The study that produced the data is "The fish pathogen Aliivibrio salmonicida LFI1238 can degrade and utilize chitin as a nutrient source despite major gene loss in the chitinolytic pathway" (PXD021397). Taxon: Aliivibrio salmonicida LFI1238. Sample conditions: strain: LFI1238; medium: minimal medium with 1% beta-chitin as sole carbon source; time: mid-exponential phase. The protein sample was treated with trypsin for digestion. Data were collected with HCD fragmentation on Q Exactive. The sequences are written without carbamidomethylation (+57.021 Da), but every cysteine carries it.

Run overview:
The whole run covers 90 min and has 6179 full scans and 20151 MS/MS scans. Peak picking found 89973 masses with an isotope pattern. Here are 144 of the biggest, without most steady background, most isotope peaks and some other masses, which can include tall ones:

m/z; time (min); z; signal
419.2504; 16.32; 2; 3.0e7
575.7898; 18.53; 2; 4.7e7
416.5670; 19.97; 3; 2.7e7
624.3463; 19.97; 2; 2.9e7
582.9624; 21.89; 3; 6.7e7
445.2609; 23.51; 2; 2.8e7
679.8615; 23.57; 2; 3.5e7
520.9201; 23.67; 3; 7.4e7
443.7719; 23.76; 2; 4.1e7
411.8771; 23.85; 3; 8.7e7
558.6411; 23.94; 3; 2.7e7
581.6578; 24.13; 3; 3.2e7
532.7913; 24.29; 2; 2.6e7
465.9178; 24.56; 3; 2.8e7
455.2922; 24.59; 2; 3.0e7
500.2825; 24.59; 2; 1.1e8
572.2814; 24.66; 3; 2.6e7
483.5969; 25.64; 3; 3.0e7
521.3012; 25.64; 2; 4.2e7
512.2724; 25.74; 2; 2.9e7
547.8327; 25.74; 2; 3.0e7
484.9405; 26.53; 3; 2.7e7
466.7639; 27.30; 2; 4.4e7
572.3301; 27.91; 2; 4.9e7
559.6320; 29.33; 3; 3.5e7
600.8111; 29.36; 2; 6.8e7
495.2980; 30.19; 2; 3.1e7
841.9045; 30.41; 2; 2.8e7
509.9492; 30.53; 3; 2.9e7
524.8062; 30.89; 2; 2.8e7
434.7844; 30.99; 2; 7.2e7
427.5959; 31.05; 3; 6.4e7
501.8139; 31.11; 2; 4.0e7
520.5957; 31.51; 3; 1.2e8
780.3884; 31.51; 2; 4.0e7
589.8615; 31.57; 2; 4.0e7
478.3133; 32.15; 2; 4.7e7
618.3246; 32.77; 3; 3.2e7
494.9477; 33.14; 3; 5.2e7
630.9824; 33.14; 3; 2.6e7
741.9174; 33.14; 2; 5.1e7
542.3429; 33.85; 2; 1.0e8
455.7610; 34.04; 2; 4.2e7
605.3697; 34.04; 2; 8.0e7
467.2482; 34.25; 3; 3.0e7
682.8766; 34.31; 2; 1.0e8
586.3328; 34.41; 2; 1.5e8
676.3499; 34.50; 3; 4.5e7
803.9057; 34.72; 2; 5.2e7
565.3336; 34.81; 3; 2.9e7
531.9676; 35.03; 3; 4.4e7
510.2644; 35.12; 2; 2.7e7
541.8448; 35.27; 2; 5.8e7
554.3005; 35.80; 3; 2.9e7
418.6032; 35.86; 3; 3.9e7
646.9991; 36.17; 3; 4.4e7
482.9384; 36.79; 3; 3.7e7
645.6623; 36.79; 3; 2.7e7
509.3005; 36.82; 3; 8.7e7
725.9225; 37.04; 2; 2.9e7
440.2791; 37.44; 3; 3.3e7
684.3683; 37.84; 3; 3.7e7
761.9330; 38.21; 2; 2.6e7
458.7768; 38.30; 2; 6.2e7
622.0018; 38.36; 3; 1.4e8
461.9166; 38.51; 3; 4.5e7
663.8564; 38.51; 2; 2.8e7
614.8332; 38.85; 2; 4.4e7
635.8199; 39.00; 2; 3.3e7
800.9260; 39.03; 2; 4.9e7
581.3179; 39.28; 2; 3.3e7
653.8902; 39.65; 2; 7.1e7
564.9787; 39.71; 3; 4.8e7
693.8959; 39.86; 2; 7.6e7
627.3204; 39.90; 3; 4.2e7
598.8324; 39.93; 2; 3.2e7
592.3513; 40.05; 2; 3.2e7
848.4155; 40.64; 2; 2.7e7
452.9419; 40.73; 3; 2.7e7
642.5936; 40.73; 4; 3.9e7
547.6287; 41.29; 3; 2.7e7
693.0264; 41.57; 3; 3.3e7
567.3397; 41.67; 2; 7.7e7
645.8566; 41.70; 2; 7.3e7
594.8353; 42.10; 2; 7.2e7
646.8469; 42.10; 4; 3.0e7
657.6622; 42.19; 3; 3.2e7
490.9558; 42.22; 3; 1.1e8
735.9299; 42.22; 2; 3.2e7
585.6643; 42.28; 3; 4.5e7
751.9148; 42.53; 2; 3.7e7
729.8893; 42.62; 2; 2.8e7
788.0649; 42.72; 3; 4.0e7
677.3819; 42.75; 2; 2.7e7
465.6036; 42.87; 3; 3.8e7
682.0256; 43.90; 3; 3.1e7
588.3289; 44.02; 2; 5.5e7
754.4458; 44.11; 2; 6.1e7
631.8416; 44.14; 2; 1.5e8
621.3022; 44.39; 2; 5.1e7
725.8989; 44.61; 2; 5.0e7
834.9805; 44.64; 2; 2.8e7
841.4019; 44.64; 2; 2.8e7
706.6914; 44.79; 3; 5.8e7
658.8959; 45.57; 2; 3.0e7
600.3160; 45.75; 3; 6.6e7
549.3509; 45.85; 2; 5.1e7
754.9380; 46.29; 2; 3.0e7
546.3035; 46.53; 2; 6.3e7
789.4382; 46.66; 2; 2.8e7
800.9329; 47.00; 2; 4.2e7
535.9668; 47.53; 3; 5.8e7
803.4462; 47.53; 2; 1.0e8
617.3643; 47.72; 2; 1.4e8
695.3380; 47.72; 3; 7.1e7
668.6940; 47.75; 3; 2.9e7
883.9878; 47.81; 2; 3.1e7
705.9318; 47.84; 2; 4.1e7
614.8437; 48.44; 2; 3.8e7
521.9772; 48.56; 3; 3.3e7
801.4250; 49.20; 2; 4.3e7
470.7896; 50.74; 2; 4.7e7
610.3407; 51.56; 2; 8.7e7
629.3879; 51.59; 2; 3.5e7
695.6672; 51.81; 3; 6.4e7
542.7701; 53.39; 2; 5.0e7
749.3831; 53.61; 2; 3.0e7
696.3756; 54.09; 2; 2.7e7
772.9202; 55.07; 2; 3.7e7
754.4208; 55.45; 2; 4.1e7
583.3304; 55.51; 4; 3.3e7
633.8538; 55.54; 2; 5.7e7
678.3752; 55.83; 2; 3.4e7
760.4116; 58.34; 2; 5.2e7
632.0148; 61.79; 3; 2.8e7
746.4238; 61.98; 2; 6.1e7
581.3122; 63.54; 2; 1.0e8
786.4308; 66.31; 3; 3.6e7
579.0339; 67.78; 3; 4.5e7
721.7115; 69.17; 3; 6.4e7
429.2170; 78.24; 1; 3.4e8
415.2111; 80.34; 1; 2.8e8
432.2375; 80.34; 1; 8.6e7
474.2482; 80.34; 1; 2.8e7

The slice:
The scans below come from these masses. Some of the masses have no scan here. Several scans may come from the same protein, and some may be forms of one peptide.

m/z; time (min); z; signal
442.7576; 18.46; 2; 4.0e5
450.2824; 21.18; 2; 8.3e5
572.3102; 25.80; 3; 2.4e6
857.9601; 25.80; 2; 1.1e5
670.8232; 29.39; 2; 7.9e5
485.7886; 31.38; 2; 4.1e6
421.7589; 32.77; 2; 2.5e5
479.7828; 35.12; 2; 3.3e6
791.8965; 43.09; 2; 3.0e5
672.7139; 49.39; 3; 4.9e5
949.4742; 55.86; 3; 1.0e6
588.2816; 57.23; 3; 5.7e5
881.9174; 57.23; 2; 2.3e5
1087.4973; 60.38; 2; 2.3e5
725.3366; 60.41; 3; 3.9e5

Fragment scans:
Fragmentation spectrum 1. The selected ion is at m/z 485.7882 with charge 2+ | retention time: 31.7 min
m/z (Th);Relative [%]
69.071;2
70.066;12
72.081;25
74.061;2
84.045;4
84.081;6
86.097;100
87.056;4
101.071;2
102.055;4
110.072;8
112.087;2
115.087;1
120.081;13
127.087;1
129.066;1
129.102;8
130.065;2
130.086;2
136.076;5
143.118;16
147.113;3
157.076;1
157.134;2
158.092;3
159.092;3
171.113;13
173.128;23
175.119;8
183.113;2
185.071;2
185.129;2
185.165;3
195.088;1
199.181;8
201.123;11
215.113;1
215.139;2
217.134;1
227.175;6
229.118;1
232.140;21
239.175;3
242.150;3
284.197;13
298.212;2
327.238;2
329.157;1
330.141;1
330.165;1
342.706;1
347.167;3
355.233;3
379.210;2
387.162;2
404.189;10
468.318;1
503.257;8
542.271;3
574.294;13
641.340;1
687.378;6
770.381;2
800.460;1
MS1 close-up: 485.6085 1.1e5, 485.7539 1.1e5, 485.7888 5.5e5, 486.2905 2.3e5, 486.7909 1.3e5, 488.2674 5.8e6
Explained peaks: 175.119 [y1], 503.257 [y4], 574.294 [y5], 687.378 [y6], 284.197 [b3], 468.318 [b5], 158.092 [y1-NH3], 185.165 [a2], 143.118 [internal VA-CO], 157.134 [internal AI-CO], 171.113 [internal VA], 185.129 [internal AI], 355.233 [internal VAIA], 72.081 [immonium V], 86.097 [immonium L/I], 87.056 [immonium N], 112.087 [immonium R-NH3]
Peptide call: LVAIANDVR
Conf.: high

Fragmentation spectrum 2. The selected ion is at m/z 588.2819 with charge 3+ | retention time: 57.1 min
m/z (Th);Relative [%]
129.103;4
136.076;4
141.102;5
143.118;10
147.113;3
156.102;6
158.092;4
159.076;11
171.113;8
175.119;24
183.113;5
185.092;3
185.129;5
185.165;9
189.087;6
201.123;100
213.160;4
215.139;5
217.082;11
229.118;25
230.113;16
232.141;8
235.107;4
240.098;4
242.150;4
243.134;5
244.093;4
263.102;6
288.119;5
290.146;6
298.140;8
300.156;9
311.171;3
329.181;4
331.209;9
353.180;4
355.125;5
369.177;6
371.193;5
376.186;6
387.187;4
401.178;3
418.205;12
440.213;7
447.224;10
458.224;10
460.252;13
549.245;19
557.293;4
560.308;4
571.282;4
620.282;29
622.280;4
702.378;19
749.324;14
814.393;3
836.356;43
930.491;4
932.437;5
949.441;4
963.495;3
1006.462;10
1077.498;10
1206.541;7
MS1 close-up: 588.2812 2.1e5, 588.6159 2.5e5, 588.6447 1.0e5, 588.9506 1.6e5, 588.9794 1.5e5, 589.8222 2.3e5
Explained peaks: 175.119 [y1], 290.146 [y2], 418.205 [y3], 549.245 [y4], 620.282 [y5], 749.324 [y6], 836.356 [y7], 949.441 [y8], 1006.462 [y9], 1077.498 [y10], 1206.541 [y11], 229.118 [b2], 387.187 [b4], 458.224 [b5], 557.293 [b6], 814.393 [b9], 158.092 [y1-NH3], 401.178 [y3-NH3], 298.140 [b3-H2O], 369.177 [b4-H2O], 440.213 [b5-H2O], 201.123 [a2], 143.118 [internal AV-CO], 159.076 [internal SA], 171.113 [internal AV], 189.087 [internal SE-CO], 217.082 [internal SE], 230.113 [internal SAA], 242.150 [internal AAV], 244.093 [internal QD], 288.119 [internal SEA], 300.156 [internal AVE], 329.181 [internal SAAV], 371.193 [internal AAVE]
Peptide call: DISAAVEAGISEAMQDR
Conf.: high

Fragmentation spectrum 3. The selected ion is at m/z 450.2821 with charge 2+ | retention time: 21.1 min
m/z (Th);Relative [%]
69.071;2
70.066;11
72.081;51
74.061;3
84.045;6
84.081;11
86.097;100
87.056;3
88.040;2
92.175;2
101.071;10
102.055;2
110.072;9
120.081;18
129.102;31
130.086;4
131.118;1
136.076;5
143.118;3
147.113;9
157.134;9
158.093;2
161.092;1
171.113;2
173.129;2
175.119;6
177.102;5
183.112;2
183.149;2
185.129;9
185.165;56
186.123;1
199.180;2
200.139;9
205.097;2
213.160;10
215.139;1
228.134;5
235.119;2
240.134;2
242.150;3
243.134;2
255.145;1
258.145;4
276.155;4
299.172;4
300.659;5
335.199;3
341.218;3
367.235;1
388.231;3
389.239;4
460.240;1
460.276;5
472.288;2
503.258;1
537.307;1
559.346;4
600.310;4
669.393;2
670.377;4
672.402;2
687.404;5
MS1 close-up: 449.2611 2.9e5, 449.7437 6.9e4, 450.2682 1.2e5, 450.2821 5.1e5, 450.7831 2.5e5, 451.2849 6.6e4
Explained peaks: 147.113 [y1], 276.155 [y2], 389.239 [y3], 460.276 [y4], 559.346 [y5], 687.404 [y6], 213.160 [b2], 341.218 [b3], 129.102 [y1-H2O], 130.086 [y1-NH3], 258.145 [y2-H2O], 669.393 [y6-H2O], 670.377 [y6-NH3], 335.199 [y6-H2O++], 185.165 [a2], 143.118 [internal VA-CO], 157.134 [internal AL-CO], 171.113 [internal VA], 185.129 [internal AL], 200.139 [internal QV-CO], 215.139 [internal LE-CO], 228.134 [internal QV], 242.150 [internal IQ], 243.134 [internal LE], 299.172 [internal QVA], 72.081 [immonium V], 84.045 [immonium E-H2O], 84.081 [immonium K-NH3], 86.097 [immonium L/I], 101.071 [immonium Q], 102.055 [immonium E]
Peptide call: VIQVALEK
Conf.: high

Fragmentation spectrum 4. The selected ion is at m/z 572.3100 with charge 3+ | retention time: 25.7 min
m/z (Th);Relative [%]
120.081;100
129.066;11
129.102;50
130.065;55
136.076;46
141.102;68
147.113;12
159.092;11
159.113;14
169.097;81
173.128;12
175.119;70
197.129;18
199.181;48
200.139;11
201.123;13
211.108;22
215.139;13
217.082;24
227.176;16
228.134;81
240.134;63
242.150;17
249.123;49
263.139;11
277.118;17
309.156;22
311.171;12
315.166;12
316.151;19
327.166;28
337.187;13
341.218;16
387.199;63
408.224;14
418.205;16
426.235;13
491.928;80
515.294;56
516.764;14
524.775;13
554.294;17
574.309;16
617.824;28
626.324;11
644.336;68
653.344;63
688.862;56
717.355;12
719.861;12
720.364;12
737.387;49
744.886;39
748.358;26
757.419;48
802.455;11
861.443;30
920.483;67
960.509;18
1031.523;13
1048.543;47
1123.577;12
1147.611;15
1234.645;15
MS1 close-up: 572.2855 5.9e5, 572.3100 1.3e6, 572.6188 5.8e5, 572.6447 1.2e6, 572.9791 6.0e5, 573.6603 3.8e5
Explained peaks: 175.119 [y1], 387.199 [y3], 515.294 [y4], 644.336 [y5], 757.419 [y6], 920.483 [y7], 1048.543 [y8], 524.775 [y8++], 1147.611 [y9], 574.309 [y9++], 1234.645 [y10], 617.824 [y10++], 653.344 [y11++], 688.862 [y12++], 737.387 [y13++], 491.928 [y13+++], 129.066 [b2], 242.150 [b3], 626.324 [y5-H2O], 1031.523 [y8-NH3], 240.134 [internal PAA], 315.166 [internal SVQ], 327.166 [internal PAAS], 426.235 [internal PAASV], 554.294 [internal PAASVQ], 136.076 [immonium Y]
Peptide call: AGLPAASVQYIEKPDR
Conf.: high
Apparently also in the isolation window: FESEVYVLSKDEGGR/3 at m/z 572.28, with 277.118 [b2], 418.205 [y4], 748.358 [y7], 861.443 [y8], 960.509 [y9], 1123.577 [y10]

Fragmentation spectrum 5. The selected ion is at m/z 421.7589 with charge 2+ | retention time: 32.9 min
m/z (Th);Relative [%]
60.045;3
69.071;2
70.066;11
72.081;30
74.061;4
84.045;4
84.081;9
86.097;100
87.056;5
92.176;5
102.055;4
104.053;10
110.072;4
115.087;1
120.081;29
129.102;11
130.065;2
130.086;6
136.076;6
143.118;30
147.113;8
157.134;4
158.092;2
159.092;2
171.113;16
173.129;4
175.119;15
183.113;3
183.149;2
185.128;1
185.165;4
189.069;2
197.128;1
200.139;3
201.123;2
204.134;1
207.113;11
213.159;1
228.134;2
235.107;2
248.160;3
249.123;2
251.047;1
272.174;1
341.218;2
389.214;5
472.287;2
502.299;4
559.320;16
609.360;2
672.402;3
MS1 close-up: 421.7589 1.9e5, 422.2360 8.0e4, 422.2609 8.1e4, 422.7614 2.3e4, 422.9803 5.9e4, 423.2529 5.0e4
Explained peaks: 175.119 [y1], 389.214 [y3], 502.299 [y4], 559.320 [y5], 672.402 [y6], 171.113 [b2], 341.218 [b4], 158.092 [y1-NH3], 143.118 [a2], 185.165 [internal IV-CO], 213.159 [internal IV], 72.081 [immonium V], 86.097 [immonium L/I]
Peptide call: GLLGIVDR
Conf.: high

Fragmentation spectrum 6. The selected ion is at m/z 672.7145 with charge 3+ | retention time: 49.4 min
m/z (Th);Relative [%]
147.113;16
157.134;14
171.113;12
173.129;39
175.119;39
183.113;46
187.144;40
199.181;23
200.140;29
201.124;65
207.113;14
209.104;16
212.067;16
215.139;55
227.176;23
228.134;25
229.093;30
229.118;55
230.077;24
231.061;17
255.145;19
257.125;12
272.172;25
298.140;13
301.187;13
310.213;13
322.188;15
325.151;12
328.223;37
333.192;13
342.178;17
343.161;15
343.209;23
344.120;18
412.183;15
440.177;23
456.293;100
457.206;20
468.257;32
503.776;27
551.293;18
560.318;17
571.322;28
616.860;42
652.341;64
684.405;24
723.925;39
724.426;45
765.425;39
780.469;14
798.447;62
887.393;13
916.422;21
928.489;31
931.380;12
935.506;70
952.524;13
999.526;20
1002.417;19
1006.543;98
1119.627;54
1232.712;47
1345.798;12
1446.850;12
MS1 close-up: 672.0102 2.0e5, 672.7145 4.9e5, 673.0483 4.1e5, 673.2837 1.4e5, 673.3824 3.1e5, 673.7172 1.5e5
Explained peaks: 175.119 [y1], 272.172 [y2], 343.209 [y3], 456.293 [y4], 571.322 [y5], 684.405 [y6], 798.447 [y7], 935.506 [y8], 468.257 [y8++], 1006.543 [y9], 503.776 [y9++], 1119.627 [y10], 560.318 [y10++], 1232.712 [y11], 616.860 [y11++], 1345.798 [y12], 1446.850 [y13], 723.925 [y13++], 780.469 [y14++], 229.118 [b2], 343.161 [b3], 457.206 [b4], 255.145 [y2-NH3], 325.151 [b3-H2O], 440.177 [b4-NH3], 201.124 [a2], 187.144 [internal LT-CO], 199.181 [internal IL-CO], 200.140 [internal NL-CO], 209.104 [internal AH], 215.139 [internal LT], 227.176 [internal IL], 228.134 [internal NL], 229.093 [internal NN], 230.077 [internal DN], 310.213 [internal LTI-H2O], 328.223 [internal LTI], 342.178 [internal NNL], 344.120 [internal DNN], 724.426 [y13++ isotope]
Peptide call: LDNNLTILIAHNIDLAPR
Conf.: high
Apparently also in the isolation window: FTGPM(ox)PTPAVAYLTQTFR/3 at m/z 672.01, with 322.188 [y2], 551.293 [y4], 652.341 [y5], 765.425 [y6], 916.422 [b9], 928.489 [y7], 999.526 [y8]

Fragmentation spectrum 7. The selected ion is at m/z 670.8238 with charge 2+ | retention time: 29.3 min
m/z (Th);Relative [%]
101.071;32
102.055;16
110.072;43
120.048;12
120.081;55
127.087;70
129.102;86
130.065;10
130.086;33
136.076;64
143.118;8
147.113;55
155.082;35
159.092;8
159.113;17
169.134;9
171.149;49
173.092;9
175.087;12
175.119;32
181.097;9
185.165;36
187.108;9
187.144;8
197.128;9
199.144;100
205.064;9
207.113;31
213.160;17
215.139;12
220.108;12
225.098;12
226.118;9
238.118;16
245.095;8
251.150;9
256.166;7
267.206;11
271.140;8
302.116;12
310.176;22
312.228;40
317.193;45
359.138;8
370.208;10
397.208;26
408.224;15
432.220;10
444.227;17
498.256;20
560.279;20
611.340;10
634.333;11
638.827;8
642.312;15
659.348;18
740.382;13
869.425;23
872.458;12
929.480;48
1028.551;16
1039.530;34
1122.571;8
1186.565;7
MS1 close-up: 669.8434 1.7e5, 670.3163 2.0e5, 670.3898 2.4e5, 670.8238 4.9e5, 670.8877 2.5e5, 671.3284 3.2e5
Explained peaks: 147.113 [y1], 310.176 [y2], 397.208 [y3], 498.256 [y4], 611.340 [y5], 740.382 [y6], 869.425 [y7], 1039.530 [y9], 1186.565 [y10], 642.312 [y11++], 155.082 [b2], 302.116 [b3], 359.138 [b4], 129.102 [y1-H2O], 130.086 [y1-NH3], 1122.571 [y10-CH4SO], 238.118 [b3-CH4SO], 408.224 [b5-CH4SO], 127.087 [a2], 638.827 [parent-CH4SO++], 102.055 [immonium E], 136.076 [immonium Y]
Peptide call: GPM(ox)GLEELTSYK
Conf.: high

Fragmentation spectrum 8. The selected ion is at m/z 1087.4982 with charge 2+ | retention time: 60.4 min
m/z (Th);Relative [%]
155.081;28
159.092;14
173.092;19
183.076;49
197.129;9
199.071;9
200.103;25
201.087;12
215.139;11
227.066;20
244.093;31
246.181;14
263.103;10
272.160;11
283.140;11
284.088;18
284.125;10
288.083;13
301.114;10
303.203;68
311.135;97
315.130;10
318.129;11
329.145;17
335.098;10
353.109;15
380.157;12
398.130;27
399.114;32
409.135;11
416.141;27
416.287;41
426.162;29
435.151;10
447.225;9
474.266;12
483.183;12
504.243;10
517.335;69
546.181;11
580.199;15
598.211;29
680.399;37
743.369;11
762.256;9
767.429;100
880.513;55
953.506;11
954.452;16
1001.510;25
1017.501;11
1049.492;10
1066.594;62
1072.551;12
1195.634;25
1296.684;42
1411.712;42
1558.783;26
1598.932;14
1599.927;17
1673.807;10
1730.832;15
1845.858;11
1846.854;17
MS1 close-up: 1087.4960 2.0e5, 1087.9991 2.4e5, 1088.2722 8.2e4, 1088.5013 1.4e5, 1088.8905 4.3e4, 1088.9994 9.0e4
Explained peaks: 246.181 [y2], 303.203 [y3], 416.287 [y4], 517.335 [y5], 680.399 [y6], 767.429 [y7], 880.513 [y8], 1066.594 [y9], 1195.634 [y10], 1296.684 [y11], 1411.712 [y12], 1558.783 [y13], 1673.807 [y14], 1730.832 [y15], 1845.858 [y16], 201.087 [b2], 329.145 [b3], 183.076 [b2-H2O], 311.135 [b3-H2O], 426.162 [b4-H2O], 483.183 [b5-H2O], 598.211 [b6-H2O], 173.092 [a2], 197.129 [internal TL-H2O], 200.103 [internal AQ], 215.139 [internal TL], 244.093 [internal QD], 263.103 [internal DF], 272.160 [internal TLG], 288.083 [internal DGD], 301.114 [internal QDG], 315.130 [internal AQD], 416.141 [internal QDGD], 435.151 [internal DGDF], 159.092 [immonium W], 1846.854 [y16 isotope]
Peptide call: EAQDGDFDTEWLSYTLGVK
Conf.: high

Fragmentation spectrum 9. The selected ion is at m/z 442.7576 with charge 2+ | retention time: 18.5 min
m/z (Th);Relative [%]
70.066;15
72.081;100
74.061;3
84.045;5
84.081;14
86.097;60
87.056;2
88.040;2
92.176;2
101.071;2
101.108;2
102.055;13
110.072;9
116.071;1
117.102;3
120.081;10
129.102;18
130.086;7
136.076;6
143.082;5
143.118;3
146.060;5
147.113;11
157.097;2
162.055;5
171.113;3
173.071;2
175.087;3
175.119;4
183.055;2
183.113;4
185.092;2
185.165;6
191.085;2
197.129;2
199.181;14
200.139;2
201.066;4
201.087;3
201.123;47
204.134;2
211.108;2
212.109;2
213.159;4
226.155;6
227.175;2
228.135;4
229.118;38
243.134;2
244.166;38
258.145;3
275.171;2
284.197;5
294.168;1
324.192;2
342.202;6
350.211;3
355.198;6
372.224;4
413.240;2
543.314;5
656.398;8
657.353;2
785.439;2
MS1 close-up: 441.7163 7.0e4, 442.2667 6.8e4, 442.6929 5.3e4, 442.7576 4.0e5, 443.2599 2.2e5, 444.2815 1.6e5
Explained peaks: 147.113 [y1], 244.166 [y2], 543.314 [y5], 656.398 [y6], 785.439 [y7], 229.118 [b2], 342.202 [b3], 129.102 [y1-H2O], 130.086 [y1-NH3], 226.155 [y2-H2O], 355.198 [y3-H2O], 211.108 [b2-H2O], 324.192 [b3-H2O], 201.123 [a2], 143.118 [internal VA-CO], 171.113 [internal VA], 185.165 [internal LV-CO], 201.087 [internal AE], 213.159 [internal LV], 243.134 [internal EL], 284.197 [internal LVA], 413.240 [internal ELVA], 70.066 [immonium P], 72.081 [immonium V], 84.045 [immonium E-H2O], 84.081 [immonium K-NH3], 86.097 [immonium L/I], 101.108 [immonium K], 102.055 [immonium E]
Peptide call: VELVAEPK
Conf.: high

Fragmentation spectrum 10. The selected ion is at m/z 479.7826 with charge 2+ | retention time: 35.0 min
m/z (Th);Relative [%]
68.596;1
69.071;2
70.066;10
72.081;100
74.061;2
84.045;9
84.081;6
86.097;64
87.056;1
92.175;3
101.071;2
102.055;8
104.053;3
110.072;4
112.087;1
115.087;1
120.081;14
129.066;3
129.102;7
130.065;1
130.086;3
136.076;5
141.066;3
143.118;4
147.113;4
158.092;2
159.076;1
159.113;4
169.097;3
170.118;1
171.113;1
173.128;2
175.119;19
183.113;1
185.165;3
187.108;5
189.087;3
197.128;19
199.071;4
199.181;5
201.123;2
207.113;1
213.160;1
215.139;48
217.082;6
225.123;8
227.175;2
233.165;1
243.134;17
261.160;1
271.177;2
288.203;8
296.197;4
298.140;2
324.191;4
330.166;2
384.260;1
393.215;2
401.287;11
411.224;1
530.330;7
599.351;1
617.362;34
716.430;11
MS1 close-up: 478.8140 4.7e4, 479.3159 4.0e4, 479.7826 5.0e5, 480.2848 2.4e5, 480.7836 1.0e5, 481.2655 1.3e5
Explained peaks: 175.119 [y1], 288.203 [y2], 401.287 [y3], 530.330 [y4], 617.362 [y5], 716.430 [y6], 243.134 [b2], 158.092 [y1-NH3], 271.177 [y2-NH3], 384.260 [y3-NH3], 599.351 [y5-H2O], 225.123 [b2-H2O], 324.191 [b3-H2O], 411.224 [b4-H2O], 102.055 [a1], 215.139 [a2], 159.113 [internal VS-CO], 169.097 [internal VS-H2O], 185.165 [internal LV-CO], 187.108 [internal VS], 189.087 [internal SE-CO], 199.071 [internal SE-H2O], 199.181 [internal LL-CO], 213.160 [internal LV], 217.082 [internal SE], 227.175 [internal LL], 330.166 [internal SEL], 72.081 [immonium V], 84.045 [immonium E-H2O], 86.097 [immonium L/I], 112.087 [immonium R-NH3]
Peptide call: ELVSELLR
Conf.: high

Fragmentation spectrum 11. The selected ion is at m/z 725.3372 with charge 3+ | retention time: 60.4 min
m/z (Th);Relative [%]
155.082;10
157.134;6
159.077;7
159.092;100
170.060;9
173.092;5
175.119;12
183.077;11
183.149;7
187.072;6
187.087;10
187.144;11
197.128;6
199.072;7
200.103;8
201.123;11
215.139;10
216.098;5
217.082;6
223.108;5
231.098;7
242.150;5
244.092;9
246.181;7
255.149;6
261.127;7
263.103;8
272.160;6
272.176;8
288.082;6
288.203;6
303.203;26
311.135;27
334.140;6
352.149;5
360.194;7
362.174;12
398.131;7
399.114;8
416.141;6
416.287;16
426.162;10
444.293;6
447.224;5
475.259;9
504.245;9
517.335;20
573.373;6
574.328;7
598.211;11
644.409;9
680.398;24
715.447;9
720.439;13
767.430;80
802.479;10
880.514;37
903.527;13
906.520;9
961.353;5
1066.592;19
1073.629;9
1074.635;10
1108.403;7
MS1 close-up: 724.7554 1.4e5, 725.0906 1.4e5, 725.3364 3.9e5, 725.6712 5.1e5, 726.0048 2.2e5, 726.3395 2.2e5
Same neutral mass as scan 8, in a different charge state and at about the same time. Recurring here: scan 8's y2, y3, y4, y5, y6, y7, y8 and y9.
Explained peaks: 246.181 [y2], 303.203 [y3], 416.287 [y4], 517.335 [y5], 680.398 [y6], 767.430 [y7], 880.514 [y8], 1066.592 [y9], 1108.403 [b10], 183.077 [b2-H2O], 311.135 [b3-H2O], 426.162 [b4-H2O], 598.211 [b6-H2O], 961.353 [b9-H2O], 173.092 [a2], 199.072 [internal DT-H2O], 200.103 [internal AQ], 201.123 [internal LS], 216.098 [internal QD-CO], 217.082 [internal DT], 231.098 [internal TE], 244.092 [internal QD], 263.103 [internal DF], 272.160 [internal TLG], 288.082 [internal DGD], 334.140 [internal SYT-H2O], 352.149 [internal SYT], 416.141 [internal QDGD], 159.092 [immonium W]
Peptide call: EAQDGDFDTEWLSYTLGVK
Conf.: fairly high
Apparently also in the isolation window: TIM(ox)LVPISAGVGLTSASLGVLR/3 at m/z 724.42, with 175.119 [y1], 215.139 [b2], 288.203 [y2], 362.174 [b3], 444.293 [y4], 475.259 [b4], 574.328 [b5], 644.409 [y6], 715.447 [y7], 802.479 [y8], 903.527 [y9], 1073.629 [y11]

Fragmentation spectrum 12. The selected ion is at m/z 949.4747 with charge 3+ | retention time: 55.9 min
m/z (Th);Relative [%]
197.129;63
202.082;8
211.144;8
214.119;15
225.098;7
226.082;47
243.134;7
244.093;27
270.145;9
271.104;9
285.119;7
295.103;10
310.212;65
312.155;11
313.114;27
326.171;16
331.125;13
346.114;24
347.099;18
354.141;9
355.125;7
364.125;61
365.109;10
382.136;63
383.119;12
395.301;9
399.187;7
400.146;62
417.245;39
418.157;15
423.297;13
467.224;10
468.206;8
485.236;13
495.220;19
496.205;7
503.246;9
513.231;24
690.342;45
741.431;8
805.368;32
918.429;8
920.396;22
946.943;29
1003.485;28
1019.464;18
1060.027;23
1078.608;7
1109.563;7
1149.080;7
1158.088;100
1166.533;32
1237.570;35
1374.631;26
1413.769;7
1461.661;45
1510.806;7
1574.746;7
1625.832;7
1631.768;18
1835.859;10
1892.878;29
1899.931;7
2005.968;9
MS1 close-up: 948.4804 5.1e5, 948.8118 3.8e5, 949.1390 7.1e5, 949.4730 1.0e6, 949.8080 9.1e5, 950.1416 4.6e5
Explained peaks: 417.245 [y3], 690.342 [y6], 805.368 [y7], 920.396 [y8], 1019.464 [y9], 1166.533 [y10], 1237.570 [y11], 1374.631 [y12], 1461.661 [y13], 1574.746 [y14], 1631.768 [y15], 1835.859 [y17], 918.429 [y17++], 1892.878 [y18], 946.943 [y18++], 2005.968 [y19], 1003.485 [y19++], 1060.027 [y20++], 1109.563 [y21++], 1158.088 [y22++], 244.093 [b2], 331.125 [b3], 418.157 [b4], 226.082 [b2-H2O], 313.114 [b3-H2O], 400.146 [b4-H2O], 513.231 [b5-H2O], 197.129 [internal PV], 202.082 [internal NS], 211.144 [internal IP], 225.098 [internal SH], 243.134 [internal LE], 310.212 [internal IPV], 423.297 [internal IPVI]
Peptide call: ENSSIPVIIGGFGISHAFVDDSADLER with an M+1 precursor
Conf.: high

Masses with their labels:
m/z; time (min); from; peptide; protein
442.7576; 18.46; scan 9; VELVAEPK; proA
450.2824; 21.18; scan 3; VIQVALEK; proA
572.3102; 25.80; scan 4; AGLPAASVQYIEKPDR; proA
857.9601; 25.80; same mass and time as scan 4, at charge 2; AGLPAASVQYIEKPDR; proA
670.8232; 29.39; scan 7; GPM(ox)GLEELTSYK; proA
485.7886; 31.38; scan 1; LVAIANDVR; proA
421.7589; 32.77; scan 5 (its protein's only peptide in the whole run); GLLGIVDR; ABC-type glycine betaine transport system,substrate binding domain (B6EQG3) (rests on one peptide)
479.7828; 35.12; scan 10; ELVSELLR; proA
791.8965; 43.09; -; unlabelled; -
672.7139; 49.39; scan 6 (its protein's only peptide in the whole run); LDNNLTILIAHNIDLAPR; Exported protein (B6ELW7) (rests on one peptide)
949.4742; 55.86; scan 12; ENSSIPVIIGGFGISHAFVDDSADLER with an M+1 precursor; proA
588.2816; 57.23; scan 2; DISAAVEAGISEAMQDR; proA
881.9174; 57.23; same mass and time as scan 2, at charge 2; DISAAVEAGISEAMQDR; proA
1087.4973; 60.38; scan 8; EAQDGDFDTEWLSYTLGVK; proA
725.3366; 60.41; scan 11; EAQDGDFDTEWLSYTLGVK; proA

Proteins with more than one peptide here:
- Scans 1, 2, 3, 4, 7, 8, 9, 10, 11 and 12: 9 peptides of Gamma-glutamyl phosphate reductase (proA, B6EIF2). These scans cover residues 45-61, 69-77, 154-185, 207-233, 277-284, 299-317 and 391-402 of its 413 residues.